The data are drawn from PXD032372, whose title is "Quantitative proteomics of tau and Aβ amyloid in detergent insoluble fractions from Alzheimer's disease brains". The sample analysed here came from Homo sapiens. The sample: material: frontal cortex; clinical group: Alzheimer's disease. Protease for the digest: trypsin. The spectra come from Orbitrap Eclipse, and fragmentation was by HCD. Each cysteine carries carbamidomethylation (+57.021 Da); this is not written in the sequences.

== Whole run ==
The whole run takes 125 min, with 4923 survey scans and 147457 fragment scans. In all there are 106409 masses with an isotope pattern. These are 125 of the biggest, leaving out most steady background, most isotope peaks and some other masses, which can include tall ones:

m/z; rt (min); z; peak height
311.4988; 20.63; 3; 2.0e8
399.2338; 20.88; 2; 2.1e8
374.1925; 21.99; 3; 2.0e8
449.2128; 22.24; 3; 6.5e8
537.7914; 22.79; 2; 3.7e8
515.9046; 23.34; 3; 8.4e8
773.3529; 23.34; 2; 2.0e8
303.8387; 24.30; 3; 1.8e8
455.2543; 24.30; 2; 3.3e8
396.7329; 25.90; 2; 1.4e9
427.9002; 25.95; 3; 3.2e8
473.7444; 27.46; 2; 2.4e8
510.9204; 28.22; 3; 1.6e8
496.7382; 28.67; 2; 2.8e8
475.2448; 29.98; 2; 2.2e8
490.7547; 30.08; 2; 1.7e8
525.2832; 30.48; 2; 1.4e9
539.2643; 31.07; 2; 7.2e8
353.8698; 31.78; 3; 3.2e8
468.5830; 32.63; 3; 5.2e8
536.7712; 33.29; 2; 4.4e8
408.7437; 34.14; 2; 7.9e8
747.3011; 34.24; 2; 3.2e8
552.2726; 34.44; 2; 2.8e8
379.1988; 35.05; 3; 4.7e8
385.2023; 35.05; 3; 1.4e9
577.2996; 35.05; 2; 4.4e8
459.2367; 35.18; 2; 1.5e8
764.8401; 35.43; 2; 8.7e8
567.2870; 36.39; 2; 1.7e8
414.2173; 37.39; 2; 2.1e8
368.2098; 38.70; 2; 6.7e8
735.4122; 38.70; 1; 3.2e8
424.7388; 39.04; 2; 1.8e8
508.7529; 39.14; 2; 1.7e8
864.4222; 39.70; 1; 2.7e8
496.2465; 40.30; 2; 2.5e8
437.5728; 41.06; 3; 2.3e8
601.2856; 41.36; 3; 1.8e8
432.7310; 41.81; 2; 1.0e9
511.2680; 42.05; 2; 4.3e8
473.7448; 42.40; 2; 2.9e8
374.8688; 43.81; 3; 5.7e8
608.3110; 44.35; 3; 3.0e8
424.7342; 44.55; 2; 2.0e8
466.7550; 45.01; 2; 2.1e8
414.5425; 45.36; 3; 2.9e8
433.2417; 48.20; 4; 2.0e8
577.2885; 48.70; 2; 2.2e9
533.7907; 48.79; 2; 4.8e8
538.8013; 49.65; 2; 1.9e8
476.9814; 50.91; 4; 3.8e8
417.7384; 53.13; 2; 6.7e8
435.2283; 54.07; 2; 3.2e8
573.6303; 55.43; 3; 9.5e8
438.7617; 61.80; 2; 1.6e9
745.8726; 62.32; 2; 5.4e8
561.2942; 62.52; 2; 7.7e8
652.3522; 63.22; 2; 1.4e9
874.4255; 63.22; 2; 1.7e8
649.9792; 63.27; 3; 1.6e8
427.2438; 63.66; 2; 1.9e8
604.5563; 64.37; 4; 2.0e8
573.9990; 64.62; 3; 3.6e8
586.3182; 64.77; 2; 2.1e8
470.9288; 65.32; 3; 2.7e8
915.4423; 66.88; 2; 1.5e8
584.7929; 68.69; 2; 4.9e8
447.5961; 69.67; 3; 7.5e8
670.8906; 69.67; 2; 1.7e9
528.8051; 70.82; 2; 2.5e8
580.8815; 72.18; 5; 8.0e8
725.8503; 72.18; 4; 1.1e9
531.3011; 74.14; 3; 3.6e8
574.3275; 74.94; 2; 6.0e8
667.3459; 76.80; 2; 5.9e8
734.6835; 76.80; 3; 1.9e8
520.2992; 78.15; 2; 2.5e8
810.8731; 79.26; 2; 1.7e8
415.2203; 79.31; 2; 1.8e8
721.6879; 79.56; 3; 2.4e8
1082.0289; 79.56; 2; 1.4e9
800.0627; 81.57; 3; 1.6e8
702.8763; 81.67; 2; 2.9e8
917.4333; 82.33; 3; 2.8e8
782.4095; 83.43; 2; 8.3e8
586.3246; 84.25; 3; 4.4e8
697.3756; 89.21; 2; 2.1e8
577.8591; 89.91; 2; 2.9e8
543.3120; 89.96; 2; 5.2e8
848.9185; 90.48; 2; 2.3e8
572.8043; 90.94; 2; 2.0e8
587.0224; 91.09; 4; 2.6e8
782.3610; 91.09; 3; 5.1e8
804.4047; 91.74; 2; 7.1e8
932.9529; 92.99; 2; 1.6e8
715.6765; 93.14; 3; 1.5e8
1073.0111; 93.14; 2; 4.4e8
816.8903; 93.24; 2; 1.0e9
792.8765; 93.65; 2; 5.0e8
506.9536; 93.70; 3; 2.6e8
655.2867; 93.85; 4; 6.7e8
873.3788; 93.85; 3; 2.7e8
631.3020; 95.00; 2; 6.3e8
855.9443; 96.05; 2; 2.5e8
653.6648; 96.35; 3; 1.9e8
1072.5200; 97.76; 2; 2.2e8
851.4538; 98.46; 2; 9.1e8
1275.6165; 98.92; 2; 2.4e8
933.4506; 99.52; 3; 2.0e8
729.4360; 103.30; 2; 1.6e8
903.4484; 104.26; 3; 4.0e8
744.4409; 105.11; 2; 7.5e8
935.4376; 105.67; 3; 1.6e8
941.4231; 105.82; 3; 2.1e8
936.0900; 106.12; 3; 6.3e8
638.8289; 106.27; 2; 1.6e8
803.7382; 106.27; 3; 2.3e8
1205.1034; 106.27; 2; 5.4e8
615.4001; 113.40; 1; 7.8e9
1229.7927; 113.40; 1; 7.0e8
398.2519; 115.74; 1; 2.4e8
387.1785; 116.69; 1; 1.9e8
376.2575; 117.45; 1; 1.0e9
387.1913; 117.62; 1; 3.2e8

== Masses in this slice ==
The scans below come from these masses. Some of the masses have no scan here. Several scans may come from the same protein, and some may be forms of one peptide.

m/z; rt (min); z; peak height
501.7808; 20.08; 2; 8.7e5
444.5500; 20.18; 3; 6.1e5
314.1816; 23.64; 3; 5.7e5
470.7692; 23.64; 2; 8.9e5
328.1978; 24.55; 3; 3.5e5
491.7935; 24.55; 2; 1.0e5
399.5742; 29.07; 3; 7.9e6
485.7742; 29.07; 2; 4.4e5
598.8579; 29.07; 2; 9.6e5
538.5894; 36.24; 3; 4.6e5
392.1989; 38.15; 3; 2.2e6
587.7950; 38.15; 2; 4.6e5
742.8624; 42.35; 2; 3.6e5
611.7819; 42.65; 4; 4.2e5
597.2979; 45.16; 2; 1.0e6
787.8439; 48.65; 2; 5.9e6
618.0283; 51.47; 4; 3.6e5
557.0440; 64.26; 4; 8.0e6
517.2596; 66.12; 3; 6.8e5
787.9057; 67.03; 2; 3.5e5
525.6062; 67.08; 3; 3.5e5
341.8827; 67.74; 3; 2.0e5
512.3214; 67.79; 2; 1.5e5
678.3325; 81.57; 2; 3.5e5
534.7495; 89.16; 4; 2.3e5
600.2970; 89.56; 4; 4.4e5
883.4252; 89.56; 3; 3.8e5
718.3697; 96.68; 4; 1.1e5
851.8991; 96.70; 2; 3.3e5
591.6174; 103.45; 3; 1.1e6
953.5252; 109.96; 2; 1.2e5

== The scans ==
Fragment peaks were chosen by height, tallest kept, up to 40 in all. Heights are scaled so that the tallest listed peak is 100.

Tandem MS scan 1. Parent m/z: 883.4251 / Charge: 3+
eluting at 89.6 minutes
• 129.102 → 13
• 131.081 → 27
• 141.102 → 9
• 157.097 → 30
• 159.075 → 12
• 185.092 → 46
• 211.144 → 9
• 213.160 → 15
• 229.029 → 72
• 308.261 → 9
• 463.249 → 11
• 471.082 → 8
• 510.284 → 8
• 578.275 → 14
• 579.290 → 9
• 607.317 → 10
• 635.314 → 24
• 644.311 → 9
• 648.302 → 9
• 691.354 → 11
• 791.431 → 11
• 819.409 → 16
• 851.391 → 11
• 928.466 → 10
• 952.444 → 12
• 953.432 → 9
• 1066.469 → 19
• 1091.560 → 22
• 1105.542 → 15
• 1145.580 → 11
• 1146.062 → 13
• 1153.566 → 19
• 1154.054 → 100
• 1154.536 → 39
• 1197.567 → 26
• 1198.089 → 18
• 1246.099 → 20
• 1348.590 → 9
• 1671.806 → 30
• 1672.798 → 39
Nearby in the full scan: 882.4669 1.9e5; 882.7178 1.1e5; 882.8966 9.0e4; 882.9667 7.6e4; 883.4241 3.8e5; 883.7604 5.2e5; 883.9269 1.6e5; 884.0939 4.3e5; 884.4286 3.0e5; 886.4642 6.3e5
Peptide call: SAPSPASEIHPLTFFNTCLDTSQK
P(correct): 90%
From: DNA-binding protein SMUBP-2 (IGHMBP2, P38935)
Marked peaks:
m/z 129.102: y1-H2O
m/z 131.081: a2
m/z 159.075: b2
m/z 463.249: y4
m/z 578.275: y5
m/z 635.314: int. PASEIH
m/z 691.354: y6
m/z 851.391: y7
m/z 952.444: y8
m/z 1066.469: y9
m/z 1153.566: y20²⁺
m/z 1671.806: y14
m/z 1672.798: y14+i

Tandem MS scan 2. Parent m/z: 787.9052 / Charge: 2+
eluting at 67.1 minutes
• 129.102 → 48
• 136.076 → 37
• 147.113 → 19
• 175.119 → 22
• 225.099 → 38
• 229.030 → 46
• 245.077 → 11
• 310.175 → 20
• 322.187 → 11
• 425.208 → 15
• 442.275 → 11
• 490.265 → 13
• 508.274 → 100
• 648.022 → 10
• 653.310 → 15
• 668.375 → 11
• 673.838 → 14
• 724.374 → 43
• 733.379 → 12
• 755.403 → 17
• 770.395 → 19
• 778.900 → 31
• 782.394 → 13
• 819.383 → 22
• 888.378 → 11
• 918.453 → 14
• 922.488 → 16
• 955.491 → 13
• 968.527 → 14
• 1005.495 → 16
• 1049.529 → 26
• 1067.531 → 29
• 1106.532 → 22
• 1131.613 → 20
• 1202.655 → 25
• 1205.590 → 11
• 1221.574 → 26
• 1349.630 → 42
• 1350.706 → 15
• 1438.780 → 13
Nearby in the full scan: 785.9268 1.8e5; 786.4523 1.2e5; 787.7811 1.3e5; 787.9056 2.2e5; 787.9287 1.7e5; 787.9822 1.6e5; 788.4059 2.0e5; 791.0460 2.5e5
Peptide call: HSSLIDIDSVPTYK
P(correct): 90%
From: RAS guanyl-releasing protein 2 (RASGRP2, Q7LDG7)
Marked peaks:
m/z 129.102: y1-H2O
m/z 136.076: imm. Y
m/z 147.113: y1
m/z 225.099: b2
m/z 310.175: y2
m/z 425.208: b4
m/z 490.265: y4-H2O
m/z 508.274: y4
m/z 778.900: prec-H2O²⁺
m/z 922.488: y8
m/z 1049.529: b10-H2O
m/z 1067.531: b10
m/z 1350.706: y12

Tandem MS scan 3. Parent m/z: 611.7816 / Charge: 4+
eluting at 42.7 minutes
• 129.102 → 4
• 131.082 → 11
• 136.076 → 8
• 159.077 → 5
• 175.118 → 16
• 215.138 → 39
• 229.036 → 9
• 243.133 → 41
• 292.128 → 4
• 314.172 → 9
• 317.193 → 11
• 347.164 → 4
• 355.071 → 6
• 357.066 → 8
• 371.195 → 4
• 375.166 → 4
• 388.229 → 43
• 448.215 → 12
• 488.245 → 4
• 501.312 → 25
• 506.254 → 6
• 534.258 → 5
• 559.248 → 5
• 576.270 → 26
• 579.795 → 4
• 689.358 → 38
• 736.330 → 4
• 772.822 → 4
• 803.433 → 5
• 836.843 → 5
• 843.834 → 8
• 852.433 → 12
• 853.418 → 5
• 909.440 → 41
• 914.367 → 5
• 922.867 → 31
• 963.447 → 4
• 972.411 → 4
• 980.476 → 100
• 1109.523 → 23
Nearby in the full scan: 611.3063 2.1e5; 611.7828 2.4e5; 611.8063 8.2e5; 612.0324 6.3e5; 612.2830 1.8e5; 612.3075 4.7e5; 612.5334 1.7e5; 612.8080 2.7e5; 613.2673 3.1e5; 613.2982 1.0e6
Peptide call: SASTESGFHNHTDTAEGDVIAAAR
P(correct): 90%
From: Amyloid-beta A4 precursor protein-binding family A member 1 (APBA1, Q02410)
Marked peaks:
m/z 131.082: a2
m/z 159.077: b2
m/z 175.118: y1
m/z 292.128: int. SGF
m/z 317.193: y3
m/z 388.229: y4
m/z 501.312: y5
m/z 836.843: b16²⁺
m/z 922.867: b18²⁺
m/z 972.411: b19²⁺
Likely co-fragmented peptide: IEAGYIQTGDR [z=2] - b2 243.133, b3 314.172, y3 347.164, y4 448.215, b5 534.258, y5 576.270, y6 689.358, y8 909.440, y9 980.476, y10 1109.523

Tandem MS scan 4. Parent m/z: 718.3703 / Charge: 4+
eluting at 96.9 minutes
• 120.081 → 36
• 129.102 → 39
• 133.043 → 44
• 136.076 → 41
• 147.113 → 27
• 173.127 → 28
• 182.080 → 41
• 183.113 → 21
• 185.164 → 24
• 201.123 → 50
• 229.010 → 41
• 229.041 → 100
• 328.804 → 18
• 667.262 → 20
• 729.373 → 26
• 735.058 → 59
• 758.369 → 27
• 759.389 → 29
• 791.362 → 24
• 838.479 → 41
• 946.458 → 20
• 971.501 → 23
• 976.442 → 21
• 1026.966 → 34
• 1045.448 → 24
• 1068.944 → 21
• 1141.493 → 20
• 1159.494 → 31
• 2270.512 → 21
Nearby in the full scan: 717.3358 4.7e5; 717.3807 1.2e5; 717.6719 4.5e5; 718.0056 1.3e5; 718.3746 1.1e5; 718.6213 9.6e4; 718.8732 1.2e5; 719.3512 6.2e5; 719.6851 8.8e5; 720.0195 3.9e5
Peptide call: unassigned

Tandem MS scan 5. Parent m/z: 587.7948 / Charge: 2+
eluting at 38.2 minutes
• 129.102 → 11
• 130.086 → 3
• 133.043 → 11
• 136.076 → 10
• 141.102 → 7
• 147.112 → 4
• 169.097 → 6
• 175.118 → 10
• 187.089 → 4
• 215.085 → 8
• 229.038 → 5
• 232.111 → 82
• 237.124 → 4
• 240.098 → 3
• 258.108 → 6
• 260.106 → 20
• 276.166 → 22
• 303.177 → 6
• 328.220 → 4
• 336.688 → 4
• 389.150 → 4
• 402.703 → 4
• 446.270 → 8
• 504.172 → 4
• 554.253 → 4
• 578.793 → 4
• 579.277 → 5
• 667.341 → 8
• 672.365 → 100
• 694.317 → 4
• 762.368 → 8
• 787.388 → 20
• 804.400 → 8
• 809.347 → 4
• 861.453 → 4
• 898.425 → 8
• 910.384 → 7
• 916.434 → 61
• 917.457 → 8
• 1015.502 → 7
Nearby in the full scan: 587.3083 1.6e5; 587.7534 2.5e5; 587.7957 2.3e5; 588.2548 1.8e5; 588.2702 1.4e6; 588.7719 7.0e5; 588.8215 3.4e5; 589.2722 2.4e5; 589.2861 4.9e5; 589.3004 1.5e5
Peptide call: EQLHLYDTR
P(correct): 99%
From: NF-kappa-B inhibitor-interacting Ras-like protein 1 (NKIRAS1, Q9NYS0)
Marked peaks:
m/z 136.076: imm. Y
m/z 175.118: y1
m/z 240.098: b2-H2O
m/z 258.108: b2
m/z 276.166: y2
m/z 402.703: y6²⁺
m/z 554.253: y4
m/z 578.793: prec-H2O²⁺
m/z 579.277: prec-NH3²⁺
m/z 667.341: y5
m/z 804.400: y6

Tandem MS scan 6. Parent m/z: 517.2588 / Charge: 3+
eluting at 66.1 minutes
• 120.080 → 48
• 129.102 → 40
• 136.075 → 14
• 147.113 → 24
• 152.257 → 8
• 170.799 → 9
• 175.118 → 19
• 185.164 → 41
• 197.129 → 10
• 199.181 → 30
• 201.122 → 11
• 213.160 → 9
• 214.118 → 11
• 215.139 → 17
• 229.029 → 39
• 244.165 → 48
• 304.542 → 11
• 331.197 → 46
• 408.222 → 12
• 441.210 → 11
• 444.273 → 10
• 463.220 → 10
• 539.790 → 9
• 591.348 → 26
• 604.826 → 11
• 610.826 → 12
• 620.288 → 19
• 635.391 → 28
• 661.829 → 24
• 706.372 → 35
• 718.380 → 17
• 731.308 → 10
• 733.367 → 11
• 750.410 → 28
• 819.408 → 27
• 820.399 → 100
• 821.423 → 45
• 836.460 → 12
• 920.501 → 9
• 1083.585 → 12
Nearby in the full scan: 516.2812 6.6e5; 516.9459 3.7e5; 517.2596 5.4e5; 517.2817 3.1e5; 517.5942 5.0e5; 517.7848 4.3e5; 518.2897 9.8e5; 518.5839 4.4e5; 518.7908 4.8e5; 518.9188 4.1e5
Peptide call: NSQHYTLDFLSPK
P(correct): 99%
From: Zinc finger and BTB domain-containing protein 16 (ZBTB16, Q05516)
Marked peaks:
m/z 120.080: imm. F
m/z 129.102: y1-H2O
m/z 136.075: imm. Y
m/z 147.113: y1
m/z 244.165: y2
m/z 331.197: y3
m/z 444.273: y4
m/z 463.220: int. DFLS
m/z 591.348: y5
m/z 610.826: y10²⁺
m/z 706.372: y6
m/z 731.308: b6
m/z 920.501: y8
m/z 1083.585: y9

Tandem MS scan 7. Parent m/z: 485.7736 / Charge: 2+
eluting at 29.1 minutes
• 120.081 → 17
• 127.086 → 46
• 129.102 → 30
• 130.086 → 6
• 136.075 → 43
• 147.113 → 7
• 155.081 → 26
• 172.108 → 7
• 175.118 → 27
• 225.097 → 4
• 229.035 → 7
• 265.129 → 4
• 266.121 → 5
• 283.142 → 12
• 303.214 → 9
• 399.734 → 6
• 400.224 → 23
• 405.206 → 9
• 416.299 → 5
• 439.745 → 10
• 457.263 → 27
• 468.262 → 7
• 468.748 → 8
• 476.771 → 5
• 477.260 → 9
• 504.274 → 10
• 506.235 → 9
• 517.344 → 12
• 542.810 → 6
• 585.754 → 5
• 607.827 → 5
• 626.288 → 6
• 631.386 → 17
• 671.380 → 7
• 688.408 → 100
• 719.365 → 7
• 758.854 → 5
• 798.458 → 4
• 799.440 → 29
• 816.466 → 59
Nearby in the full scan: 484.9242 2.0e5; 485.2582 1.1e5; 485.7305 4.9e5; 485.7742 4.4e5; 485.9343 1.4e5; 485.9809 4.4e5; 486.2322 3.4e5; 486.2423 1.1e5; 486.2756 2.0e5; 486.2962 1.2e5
Peptide call: GPQGNTIKR
P(correct): 99%
From: KH domain-containing, RNA-binding, signal transduction-associated protein 1 (KHDRBS1, Q07666)
Marked peaks:
m/z 127.086: a2
m/z 155.081: b2
m/z 175.118: y1
m/z 265.129: b3-H2O
m/z 283.142: b3
m/z 303.214: y2
m/z 399.734: y7-H2O²⁺
m/z 400.224: y7-NH3²⁺
m/z 416.299: y3
m/z 457.263: y8²⁺
m/z 476.771: prec-H2O²⁺
m/z 477.260: prec-NH3²⁺
m/z 517.344: y4
m/z 631.386: y5
m/z 671.380: y6-NH3
m/z 688.408: y6
m/z 798.458: y7-H2O
m/z 799.440: y7-NH3
m/z 816.466: y7

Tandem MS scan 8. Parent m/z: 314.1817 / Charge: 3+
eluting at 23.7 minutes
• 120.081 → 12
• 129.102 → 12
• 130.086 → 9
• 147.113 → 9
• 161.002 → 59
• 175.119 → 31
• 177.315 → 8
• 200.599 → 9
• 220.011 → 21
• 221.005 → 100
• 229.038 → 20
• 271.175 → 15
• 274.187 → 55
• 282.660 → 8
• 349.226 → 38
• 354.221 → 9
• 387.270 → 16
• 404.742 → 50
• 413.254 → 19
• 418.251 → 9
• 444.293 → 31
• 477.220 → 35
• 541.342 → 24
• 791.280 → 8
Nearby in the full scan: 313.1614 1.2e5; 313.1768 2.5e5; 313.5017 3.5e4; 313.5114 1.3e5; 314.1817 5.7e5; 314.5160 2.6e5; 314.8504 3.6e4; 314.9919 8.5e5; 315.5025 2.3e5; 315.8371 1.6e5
Peptide call: DQRPGLVR
P(correct): 99%
From: Receptor-type tyrosine-protein phosphatase-like N (PTPRN, Q16849)
Marked peaks:
m/z 175.119: y1
m/z 200.599: b3²⁺
m/z 271.175: y5²⁺
m/z 274.187: y2
m/z 349.226: y6²⁺
m/z 387.270: y3
m/z 404.742: y7-NH3²⁺
m/z 413.254: y7²⁺
m/z 444.293: y4
m/z 541.342: y5

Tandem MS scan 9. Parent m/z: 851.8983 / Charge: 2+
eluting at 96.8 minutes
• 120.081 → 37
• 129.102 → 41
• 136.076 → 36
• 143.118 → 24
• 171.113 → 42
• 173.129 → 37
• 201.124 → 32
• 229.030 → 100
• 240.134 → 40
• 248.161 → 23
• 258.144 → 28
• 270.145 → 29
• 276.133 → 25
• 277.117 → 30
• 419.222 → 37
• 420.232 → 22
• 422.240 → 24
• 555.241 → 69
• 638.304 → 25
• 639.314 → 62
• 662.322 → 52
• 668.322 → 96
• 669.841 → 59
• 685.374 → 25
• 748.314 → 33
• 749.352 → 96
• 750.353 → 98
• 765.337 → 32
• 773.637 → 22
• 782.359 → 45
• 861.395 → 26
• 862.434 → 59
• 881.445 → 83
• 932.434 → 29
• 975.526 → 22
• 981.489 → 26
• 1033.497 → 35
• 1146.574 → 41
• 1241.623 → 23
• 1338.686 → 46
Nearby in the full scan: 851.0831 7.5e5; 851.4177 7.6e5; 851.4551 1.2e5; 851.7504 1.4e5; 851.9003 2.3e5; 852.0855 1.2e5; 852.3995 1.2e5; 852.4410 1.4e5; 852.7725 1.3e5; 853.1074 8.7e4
Peptide call: not identified

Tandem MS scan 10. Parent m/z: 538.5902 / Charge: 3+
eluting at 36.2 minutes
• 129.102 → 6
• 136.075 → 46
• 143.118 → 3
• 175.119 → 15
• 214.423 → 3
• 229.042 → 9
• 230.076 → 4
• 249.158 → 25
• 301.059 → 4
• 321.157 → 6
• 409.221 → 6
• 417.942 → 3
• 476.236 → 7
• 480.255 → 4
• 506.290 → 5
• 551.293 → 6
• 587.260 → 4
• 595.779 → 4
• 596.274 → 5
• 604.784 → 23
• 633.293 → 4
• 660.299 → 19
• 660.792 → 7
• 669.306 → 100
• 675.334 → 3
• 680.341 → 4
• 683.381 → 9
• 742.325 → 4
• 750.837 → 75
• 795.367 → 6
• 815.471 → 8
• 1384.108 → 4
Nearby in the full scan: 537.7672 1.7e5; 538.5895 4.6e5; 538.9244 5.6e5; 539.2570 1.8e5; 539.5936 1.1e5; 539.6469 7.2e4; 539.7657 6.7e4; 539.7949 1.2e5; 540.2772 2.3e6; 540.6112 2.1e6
Peptide call: LYEQERDEAAAYR
P(correct): 99%
From: Amyloid-beta A4 precursor protein-binding family A member 1 (APBA1, Q02410)
Marked peaks:
m/z 136.075: imm. Y
m/z 175.119: y1
m/z 249.158: a2
m/z 321.157: y2-NH3
m/z 409.221: y3
m/z 476.236: y8²⁺
m/z 480.255: y4
m/z 551.293: y5
m/z 595.779: y10-H2O²⁺
m/z 596.274: y10-NH3²⁺
m/z 604.784: y10²⁺
m/z 660.299: y11-H2O²⁺
m/z 660.792: y11-NH3²⁺
m/z 669.306: y11²⁺
m/z 680.341: y6
m/z 742.325: y12-NH3²⁺
m/z 750.837: y12²⁺
m/z 795.367: y7

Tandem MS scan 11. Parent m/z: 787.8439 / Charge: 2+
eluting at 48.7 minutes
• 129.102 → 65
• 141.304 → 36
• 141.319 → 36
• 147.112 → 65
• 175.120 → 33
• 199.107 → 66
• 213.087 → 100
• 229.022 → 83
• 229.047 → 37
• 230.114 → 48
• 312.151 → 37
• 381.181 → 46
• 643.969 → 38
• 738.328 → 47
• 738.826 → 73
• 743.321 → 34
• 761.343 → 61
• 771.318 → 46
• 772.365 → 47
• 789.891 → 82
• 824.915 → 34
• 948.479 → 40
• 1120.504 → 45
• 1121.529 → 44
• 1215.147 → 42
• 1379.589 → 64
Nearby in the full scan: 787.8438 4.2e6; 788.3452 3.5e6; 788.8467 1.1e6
Peptide call: no confident match

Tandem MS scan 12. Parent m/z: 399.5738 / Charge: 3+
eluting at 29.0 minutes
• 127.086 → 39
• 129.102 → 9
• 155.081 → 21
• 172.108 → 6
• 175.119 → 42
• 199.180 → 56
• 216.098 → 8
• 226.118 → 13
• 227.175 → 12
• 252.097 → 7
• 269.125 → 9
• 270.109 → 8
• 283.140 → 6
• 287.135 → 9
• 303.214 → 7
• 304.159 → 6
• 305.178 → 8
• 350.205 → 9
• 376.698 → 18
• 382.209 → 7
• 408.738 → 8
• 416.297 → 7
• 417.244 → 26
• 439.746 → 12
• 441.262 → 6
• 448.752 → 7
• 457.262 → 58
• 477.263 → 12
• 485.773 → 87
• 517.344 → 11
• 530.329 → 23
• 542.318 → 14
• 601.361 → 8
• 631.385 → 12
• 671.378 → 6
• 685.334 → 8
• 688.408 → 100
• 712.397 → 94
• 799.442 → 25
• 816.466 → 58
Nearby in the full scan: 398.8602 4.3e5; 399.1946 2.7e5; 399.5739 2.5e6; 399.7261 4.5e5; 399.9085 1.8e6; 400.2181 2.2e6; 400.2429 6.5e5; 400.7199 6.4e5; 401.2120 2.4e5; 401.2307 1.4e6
Compared with scan 7, the neutral mass is about 226.17 Da heavier. The two peak together, so the shorter may have broken off the longer in the ion source. Recurring here: scan 7's y1, y2, y3, y4, y5, y6, y7 and y8²⁺.
Peptide call: ILGPQGNTIKR
P(correct): 99%
From: KH domain-containing, RNA-binding, signal transduction-associated protein 1 (KHDRBS1, Q07666)
Marked peaks:
m/z 127.086: int. GP-CO
m/z 155.081: int. GP
m/z 175.119: y1
m/z 199.180: a2
m/z 216.098: int. NT
m/z 226.118: int. PQ
m/z 227.175: b2
m/z 283.140: int. GPQ
m/z 303.214: y2
m/z 305.178: y8³⁺
m/z 408.738: y7²⁺
m/z 416.297: y3
m/z 448.752: y8-NH3²⁺
m/z 457.262: y8²⁺
m/z 477.263: y9-NH3²⁺
m/z 485.773: y9²⁺
m/z 517.344: y4
m/z 542.318: y10²⁺
m/z 631.385: y5
m/z 671.378: y6-NH3
m/z 688.408: y6
m/z 799.442: y7-NH3
m/z 816.466: y7

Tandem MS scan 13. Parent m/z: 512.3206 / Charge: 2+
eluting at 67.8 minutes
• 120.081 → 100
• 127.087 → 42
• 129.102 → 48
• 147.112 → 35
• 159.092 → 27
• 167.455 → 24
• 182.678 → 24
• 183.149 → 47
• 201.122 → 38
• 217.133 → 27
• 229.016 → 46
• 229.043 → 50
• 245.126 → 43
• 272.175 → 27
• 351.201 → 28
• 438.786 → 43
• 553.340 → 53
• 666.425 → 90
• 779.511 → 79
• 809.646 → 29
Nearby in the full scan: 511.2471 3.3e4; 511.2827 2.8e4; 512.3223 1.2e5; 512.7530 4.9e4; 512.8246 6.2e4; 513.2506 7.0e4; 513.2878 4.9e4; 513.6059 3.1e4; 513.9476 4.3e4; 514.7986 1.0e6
Peptide call: FPILGVHLK
P(correct): 99%
From: RAS guanyl-releasing protein 2 (RASGRP2, Q7LDG7)
Marked peaks:
m/z 120.081: imm. F
m/z 129.102: y1-H2O
m/z 147.112: y1
m/z 217.133: a2
m/z 245.126: b2
m/z 438.786: y8²⁺
m/z 553.340: y5
m/z 666.425: y6
m/z 779.511: y7

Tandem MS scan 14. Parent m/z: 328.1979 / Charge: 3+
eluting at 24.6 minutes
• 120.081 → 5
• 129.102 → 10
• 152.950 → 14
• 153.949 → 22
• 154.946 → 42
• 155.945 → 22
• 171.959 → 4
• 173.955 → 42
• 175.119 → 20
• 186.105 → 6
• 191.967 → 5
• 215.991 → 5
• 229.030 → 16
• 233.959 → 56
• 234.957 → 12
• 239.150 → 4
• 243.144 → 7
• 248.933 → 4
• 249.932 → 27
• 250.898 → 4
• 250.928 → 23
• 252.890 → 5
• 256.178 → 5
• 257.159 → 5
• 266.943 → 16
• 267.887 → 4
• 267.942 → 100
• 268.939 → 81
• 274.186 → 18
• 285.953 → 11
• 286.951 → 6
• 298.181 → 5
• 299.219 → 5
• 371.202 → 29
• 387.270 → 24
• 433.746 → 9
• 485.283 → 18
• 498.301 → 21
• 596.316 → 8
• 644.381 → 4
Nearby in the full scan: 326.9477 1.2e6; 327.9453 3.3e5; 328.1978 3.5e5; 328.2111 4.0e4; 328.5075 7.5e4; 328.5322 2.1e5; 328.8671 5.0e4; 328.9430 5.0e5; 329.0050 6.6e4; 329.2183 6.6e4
Peptide call: VRDPQLVR
P(correct): 99%
From: RAS guanyl-releasing protein 2 (RASGRP2, Q7LDG7)
Marked peaks:
m/z 120.081: b2-NH3²⁺
m/z 175.119: y1
m/z 186.105: b3²⁺
m/z 239.150: b2-NH3
m/z 256.178: b2
m/z 257.159: y2-NH3
m/z 274.186: y2
m/z 298.181: y5-NH3²⁺
m/z 371.202: b3
m/z 387.270: y3
m/z 433.746: y7-NH3²⁺
m/z 498.301: y4-NH3
m/z 596.316: b5

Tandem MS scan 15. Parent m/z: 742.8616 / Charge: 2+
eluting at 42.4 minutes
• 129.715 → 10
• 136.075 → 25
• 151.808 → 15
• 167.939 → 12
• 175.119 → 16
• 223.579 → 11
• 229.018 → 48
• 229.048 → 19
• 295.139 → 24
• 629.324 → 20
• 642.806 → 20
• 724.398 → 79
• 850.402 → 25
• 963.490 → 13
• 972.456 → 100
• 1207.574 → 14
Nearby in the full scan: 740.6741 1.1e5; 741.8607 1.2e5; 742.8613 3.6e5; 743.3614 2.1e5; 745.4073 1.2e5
Peptide call: none found

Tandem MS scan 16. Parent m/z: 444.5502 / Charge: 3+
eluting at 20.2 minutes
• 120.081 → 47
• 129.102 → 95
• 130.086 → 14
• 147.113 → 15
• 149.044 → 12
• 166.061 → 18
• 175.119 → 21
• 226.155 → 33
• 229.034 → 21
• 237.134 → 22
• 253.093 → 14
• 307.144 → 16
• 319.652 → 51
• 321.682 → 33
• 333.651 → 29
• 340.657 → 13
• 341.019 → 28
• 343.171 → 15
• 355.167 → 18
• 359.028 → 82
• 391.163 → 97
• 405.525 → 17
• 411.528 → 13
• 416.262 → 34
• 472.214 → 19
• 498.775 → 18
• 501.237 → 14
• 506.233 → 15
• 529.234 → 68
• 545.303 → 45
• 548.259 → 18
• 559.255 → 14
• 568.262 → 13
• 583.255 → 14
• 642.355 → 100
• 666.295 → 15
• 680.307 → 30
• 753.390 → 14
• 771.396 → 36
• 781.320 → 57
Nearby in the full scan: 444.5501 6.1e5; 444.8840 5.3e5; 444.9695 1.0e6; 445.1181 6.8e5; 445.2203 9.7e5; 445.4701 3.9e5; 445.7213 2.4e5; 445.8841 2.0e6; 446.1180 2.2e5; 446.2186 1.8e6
Peptide call: VHTGEKPFECK
P(correct): 99%
From: Zinc finger and BTB domain-containing protein 16 (ZBTB16, Q05516) (or a close relative)
Marked peaks:
m/z 120.081: imm. F
m/z 129.102: y1-H2O
m/z 130.086: y1-NH3
m/z 147.113: y1
m/z 237.134: b2
m/z 307.144: y2
m/z 340.657: y5²⁺
m/z 411.528: y10³⁺
m/z 506.233: b5-H2O
m/z 548.259: y9²⁺
m/z 583.255: y4
m/z 680.307: y5
Likely co-fragmented peptide: RGEEGHDPKEPEQLR [z=4] - y1 175.119, b3 343.171, y3 416.262, b4 472.214, b5 529.234, y4 545.303, y5 642.355, b6 666.295, y6 771.396, b7 781.320

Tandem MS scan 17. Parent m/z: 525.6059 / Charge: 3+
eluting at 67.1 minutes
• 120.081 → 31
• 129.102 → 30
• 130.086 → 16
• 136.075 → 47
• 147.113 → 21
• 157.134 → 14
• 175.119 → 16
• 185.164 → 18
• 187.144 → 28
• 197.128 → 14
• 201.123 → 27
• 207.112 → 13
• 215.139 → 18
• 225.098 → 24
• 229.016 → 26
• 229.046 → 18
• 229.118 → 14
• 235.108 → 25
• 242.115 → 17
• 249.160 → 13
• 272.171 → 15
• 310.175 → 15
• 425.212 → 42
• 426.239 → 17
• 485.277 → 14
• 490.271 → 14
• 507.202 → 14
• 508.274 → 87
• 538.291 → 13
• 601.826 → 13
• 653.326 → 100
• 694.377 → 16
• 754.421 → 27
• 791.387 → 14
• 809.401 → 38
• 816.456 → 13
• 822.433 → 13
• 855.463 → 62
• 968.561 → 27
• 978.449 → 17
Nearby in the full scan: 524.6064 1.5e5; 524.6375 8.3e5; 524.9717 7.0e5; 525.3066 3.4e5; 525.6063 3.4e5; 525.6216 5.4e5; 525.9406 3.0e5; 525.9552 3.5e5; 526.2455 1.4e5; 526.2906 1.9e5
The same neutral mass as scan 2, in a different charge state and at about the same time. Shared peaks include scan 2's b2, b4, y1, y2 and y4.
Peptide call: HSSLIDIDSVPTYK
P(correct): 99%
From: RAS guanyl-releasing protein 2 (RASGRP2, Q7LDG7)
Marked peaks:
m/z 129.102: y1-H2O
m/z 130.086: y1-NH3
m/z 136.075: imm. Y
m/z 147.113: y1
m/z 197.128: int. VP
m/z 201.123: int. SL
m/z 225.098: b2
m/z 229.118: int. ID
m/z 310.175: y2
m/z 425.212: b4
m/z 490.271: y4-H2O
m/z 508.274: y4
m/z 538.291: b5
m/z 653.326: b6
m/z 694.377: y6
m/z 791.387: y7-H2O
m/z 809.401: y7

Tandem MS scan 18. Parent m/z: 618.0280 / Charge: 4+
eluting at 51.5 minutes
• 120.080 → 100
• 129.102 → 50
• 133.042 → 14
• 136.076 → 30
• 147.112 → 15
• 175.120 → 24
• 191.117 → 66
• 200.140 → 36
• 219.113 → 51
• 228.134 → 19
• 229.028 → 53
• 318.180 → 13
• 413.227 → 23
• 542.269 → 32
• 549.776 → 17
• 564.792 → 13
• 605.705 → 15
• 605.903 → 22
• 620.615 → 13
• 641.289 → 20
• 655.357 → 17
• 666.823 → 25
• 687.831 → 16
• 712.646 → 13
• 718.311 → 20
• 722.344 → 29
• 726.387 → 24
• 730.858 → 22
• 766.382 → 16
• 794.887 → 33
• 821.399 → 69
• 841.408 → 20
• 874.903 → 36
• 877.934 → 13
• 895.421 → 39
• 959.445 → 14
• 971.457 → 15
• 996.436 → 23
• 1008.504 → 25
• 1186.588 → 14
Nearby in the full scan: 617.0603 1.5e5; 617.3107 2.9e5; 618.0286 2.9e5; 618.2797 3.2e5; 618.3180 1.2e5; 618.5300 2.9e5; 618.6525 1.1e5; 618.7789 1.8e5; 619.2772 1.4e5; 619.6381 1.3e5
Peptide call: AFVCDQCGAQFSKEDALETHR
P(correct): 99%
From: Zinc finger and BTB domain-containing protein 16 (ZBTB16, Q05516)
Marked peaks:
m/z 120.080: imm. F
m/z 133.042: imm. C(cam)
m/z 175.120: y1
m/z 191.117: a2
m/z 219.113: b2
m/z 318.180: b3
m/z 413.227: y3
m/z 542.269: y4
m/z 549.776: y9²⁺
m/z 655.357: y5
m/z 666.823: y11²⁺
m/z 722.344: y12-NH3²⁺
m/z 726.387: y6
m/z 730.858: y12²⁺
m/z 766.382: y13²⁺
m/z 794.887: y14²⁺
m/z 841.408: y7
m/z 874.903: y15²⁺
m/z 996.436: y17²⁺

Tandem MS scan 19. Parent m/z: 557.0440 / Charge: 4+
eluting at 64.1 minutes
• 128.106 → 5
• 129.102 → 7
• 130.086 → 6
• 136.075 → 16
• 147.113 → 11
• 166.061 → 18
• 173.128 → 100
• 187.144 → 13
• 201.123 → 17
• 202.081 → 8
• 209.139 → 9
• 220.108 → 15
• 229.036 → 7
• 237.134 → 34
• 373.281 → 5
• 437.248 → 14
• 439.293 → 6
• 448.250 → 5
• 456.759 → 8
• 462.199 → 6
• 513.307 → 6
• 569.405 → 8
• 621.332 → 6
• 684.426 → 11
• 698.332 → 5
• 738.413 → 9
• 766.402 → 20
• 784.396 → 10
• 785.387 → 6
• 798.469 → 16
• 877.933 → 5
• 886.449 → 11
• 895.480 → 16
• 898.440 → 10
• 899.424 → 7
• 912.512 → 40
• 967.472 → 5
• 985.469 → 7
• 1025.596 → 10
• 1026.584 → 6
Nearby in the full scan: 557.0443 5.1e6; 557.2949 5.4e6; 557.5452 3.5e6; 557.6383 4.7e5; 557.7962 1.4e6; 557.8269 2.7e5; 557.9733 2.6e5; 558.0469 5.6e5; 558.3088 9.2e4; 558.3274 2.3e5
Peptide call: EQLHLYDTRGLQEGVELPK
P(correct): 60%
From: NF-kappa-B inhibitor-interacting Ras-like protein 1 (NKIRAS1, Q9NYS0), if the peptide is right
Marked peaks:
m/z 129.102: y1-H2O
m/z 130.086: y1-NH3
m/z 136.075: imm. Y
m/z 147.113: y1
m/z 621.332: b5
m/z 766.402: b6-H2O
m/z 784.396: b6
m/z 899.424: b7

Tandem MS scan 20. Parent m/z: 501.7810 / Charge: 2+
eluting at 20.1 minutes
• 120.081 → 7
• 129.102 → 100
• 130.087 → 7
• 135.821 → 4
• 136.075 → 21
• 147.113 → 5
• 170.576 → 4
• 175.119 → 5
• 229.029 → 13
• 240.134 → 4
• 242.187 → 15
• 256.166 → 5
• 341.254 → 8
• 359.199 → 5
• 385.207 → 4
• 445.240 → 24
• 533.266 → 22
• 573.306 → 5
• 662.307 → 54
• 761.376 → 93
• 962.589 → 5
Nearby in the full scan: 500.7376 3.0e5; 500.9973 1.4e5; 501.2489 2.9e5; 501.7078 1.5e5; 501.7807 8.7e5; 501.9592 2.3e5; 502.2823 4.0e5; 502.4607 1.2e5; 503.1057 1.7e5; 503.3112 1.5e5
Peptide call: LKVESSPSR
P(correct): 99%
From: Receptor-type tyrosine-protein phosphatase-like N (PTPRN, Q16849)
Marked peaks:
m/z 175.119: y1
m/z 242.187: b2
m/z 341.254: b3
m/z 359.199: y3
m/z 445.240: y8²⁺
m/z 533.266: y5
m/z 662.307: y6
m/z 761.376: y7

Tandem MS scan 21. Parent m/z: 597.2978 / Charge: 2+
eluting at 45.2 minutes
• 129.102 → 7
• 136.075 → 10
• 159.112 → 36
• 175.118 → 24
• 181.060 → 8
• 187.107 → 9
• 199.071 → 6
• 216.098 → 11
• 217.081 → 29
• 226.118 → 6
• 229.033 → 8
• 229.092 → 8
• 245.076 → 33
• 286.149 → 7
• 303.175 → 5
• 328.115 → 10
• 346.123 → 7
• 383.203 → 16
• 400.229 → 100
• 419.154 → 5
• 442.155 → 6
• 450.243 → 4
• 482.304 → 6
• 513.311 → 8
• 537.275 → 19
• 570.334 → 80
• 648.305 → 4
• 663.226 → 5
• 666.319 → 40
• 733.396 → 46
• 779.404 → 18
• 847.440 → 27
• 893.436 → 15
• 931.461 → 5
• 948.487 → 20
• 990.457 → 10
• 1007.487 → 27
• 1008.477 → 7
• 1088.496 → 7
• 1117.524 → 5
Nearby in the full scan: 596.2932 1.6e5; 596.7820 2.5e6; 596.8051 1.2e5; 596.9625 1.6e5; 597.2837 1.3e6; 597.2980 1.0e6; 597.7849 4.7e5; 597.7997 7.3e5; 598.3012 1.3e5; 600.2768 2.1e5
Peptide call: SVNNLESFQR
P(correct): 99%
From: NF-kappa-B inhibitor-interacting Ras-like protein 1 (NKIRAS1, Q9NYS0)
Marked peaks:
m/z 159.112: a2
m/z 175.118: y1
m/z 187.107: b2
m/z 286.149: y2-NH3
m/z 303.175: y2
m/z 450.243: y3
m/z 537.275: y4
m/z 648.305: y5-H2O
m/z 666.319: y5
m/z 779.404: y6
m/z 893.436: y7
m/z 990.457: y8-NH3
m/z 1007.487: y8

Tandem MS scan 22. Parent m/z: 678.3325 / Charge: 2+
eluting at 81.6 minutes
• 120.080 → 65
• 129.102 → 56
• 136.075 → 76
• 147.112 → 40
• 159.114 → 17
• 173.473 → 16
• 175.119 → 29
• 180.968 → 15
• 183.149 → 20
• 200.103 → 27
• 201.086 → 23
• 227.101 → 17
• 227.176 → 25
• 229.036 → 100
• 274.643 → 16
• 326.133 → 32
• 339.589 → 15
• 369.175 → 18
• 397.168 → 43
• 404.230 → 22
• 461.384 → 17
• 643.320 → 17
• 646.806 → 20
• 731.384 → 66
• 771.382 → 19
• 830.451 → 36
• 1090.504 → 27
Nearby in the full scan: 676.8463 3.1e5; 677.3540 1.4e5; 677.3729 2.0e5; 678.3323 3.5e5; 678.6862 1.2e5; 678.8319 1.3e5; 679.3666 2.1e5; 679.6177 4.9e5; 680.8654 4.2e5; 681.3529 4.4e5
Peptide call: (pyro)-QVDAEVAQQWAK
P(correct): 99%
From: NF-kappa-B inhibitor-interacting Ras-like protein 1 (NKIRAS1, Q9NYS0)
Marked peaks:
m/z 129.102: y1-H2O
m/z 147.112: y1
m/z 326.133: b3
m/z 369.175: a4
m/z 397.168: b4
m/z 404.230: y3
m/z 643.320: y5-NH3
m/z 731.384: y6
m/z 830.451: y7

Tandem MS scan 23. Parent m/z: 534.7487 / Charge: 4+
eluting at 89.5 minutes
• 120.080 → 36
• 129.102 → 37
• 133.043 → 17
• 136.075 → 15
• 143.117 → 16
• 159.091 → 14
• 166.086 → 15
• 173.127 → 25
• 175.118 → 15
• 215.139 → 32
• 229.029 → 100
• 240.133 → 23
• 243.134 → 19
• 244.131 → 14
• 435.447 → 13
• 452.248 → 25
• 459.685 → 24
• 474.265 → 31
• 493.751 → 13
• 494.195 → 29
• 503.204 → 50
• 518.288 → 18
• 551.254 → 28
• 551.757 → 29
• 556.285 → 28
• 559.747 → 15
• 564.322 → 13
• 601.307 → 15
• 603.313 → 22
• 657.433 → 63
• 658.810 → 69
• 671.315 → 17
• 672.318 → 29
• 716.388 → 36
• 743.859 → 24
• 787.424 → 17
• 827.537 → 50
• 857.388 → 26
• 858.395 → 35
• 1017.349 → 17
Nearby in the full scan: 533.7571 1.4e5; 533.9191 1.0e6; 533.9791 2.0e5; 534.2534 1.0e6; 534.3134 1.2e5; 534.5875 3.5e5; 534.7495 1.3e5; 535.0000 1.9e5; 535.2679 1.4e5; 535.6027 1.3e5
Peptide call: HQHDGDLDSLACALEEIGR
P(correct): 90%
From: Netrin receptor UNC5D (UNC5D, Q6UXZ4)
Marked peaks:
m/z 133.043: imm. C(cam)
m/z 175.118: y1
m/z 459.685: b8²⁺
m/z 474.265: y4
m/z 494.195: b9-H2O²⁺
m/z 503.204: b9²⁺
m/z 559.747: b10²⁺
m/z 601.307: y11-NH3²⁺
m/z 603.313: y5
m/z 658.810: y12-NH3²⁺
m/z 716.388: y6
m/z 787.424: y7
m/z 858.395: y16-H2O²⁺

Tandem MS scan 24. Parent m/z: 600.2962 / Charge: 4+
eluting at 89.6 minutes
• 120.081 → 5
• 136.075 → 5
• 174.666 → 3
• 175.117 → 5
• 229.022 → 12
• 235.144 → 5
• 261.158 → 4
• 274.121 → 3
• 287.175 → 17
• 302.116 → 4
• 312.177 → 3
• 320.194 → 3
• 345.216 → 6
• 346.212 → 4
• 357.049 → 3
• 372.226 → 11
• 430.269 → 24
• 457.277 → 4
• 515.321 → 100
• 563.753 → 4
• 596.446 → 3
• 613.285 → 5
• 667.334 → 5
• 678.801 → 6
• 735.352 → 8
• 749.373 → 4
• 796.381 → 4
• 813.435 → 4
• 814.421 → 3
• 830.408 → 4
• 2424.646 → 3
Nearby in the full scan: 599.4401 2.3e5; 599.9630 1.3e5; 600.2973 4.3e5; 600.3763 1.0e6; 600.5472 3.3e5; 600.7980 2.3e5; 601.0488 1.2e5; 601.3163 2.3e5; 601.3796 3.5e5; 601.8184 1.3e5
Peptide call: LAGTLCDVVIMVDSQEFHAHR
P(correct): 90%
From: Zinc finger and BTB domain-containing protein 16 (ZBTB16, Q05516)
Marked peaks:
m/z 120.081: imm. F
m/z 175.117: y1
m/z 312.177: y2
m/z 563.753: y9²⁺
m/z 613.285: y10²⁺
m/z 667.334: y5
m/z 678.801: y11²⁺
m/z 735.352: y12²⁺
m/z 796.381: y6
m/z 830.408: b8

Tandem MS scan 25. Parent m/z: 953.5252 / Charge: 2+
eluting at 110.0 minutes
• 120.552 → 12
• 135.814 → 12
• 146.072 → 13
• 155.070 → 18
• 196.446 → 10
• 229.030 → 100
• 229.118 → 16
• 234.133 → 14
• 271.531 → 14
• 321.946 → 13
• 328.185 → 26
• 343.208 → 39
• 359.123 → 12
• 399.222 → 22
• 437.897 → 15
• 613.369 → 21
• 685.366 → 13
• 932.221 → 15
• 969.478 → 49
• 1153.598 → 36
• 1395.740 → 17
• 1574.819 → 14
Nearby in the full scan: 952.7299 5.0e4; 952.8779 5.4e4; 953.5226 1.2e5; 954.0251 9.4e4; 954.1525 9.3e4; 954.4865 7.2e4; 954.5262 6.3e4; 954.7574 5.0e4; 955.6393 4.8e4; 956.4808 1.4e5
Peptide call: DLVALQLALPDWLDPAR
P(correct): 90%
From: RAS guanyl-releasing protein 2 (RASGRP2, Q7LDG7)
Marked peaks:
m/z 229.118: b2
m/z 328.185: b3
m/z 343.208: y3
m/z 399.222: b4
m/z 969.478: y8
m/z 1153.598: y10

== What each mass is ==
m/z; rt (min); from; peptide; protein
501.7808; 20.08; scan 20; LKVESSPSR; PTPRN
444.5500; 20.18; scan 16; VHTGEKPFECK; ZBTB16 (or a close relative)
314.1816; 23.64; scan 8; DQRPGLVR; PTPRN
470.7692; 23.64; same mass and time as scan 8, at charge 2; DQRPGLVR; PTPRN
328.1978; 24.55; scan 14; VRDPQLVR; RASGRP2
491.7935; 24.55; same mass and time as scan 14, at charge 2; VRDPQLVR; RASGRP2
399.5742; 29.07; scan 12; ILGPQGNTIKR; KHDRBS1
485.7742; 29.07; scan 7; GPQGNTIKR; KHDRBS1
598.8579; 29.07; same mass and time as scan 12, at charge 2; ILGPQGNTIKR; KHDRBS1
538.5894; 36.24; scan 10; LYEQERDEAAAYR; APBA1
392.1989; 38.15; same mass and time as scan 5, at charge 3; EQLHLYDTR; NKIRAS1
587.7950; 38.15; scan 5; EQLHLYDTR; NKIRAS1
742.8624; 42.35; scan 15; no label; -
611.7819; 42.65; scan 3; SASTESGFHNHTDTAEGDVIAAAR; APBA1
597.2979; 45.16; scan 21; SVNNLESFQR; NKIRAS1
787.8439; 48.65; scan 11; no label; -
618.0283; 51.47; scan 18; AFVCDQCGAQFSKEDALETHR; ZBTB16
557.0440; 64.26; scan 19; EQLHLYDTRGLQEGVELPK (uncertain); NKIRAS1, if the peptide is right
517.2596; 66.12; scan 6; NSQHYTLDFLSPK; ZBTB16
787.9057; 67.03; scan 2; HSSLIDIDSVPTYK; RASGRP2
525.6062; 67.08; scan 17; HSSLIDIDSVPTYK; RASGRP2
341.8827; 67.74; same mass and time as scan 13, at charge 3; FPILGVHLK; RASGRP2
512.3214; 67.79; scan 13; FPILGVHLK; RASGRP2
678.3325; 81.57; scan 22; (pyro)-QVDAEVAQQWAK; NKIRAS1
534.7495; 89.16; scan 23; HQHDGDLDSLACALEEIGR; UNC5D
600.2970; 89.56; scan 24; LAGTLCDVVIMVDSQEFHAHR; ZBTB16
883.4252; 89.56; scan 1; SAPSPASEIHPLTFFNTCLDTSQK; IGHMBP2
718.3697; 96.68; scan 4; no label; -
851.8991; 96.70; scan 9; no label; -
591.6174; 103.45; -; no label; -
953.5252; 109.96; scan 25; DLVALQLALPDWLDPAR; RASGRP2

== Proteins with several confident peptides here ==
- Scans 2, 13, 14, 17 and 25: 4 peptides of RAS guanyl-releasing protein 2 (RASGRP2, Q7LDG7). These scans cover residues 30-37, 115-128 and 301-326 of its 609 residues.
- Scans 3 and 10: 2 peptides of Amyloid-beta A4 precursor protein-binding family A member 1 (APBA1, Q02410). These scans cover residues 78-101 and 215-227 of its 837 residues.
- Scans 5, 21 and 22: 3 peptides of NF-kappa-B inhibitor-interacting Ras-like protein 1 (NKIRAS1, Q9NYS0). These scans cover residues 55-63, 87-96 and 129-140 of its 192 residues. Scan 19 may belong here too.
- Scans 6, 16, 18 and 24: 4 peptides of Zinc finger and BTB domain-containing protein 16 (ZBTB16, Q05516). These scans cover residues 29-49, 66-78, 460-480 and 595-605 of its 673 residues. 1 of the peptides could also come from a close relative.
- Scans 7 and 12: 2 peptides of KH domain-containing, RNA-binding, signal transduction-associated protein 1 (KHDRBS1, Q07666). These scans cover residues 176-186 of its 443 residues.
- Scans 8 and 20: 2 peptides of Receptor-type tyrosine-protein phosphatase-like N (PTPRN, Q16849). These scans cover residues 753-761 and 947-954 of its 979 residues.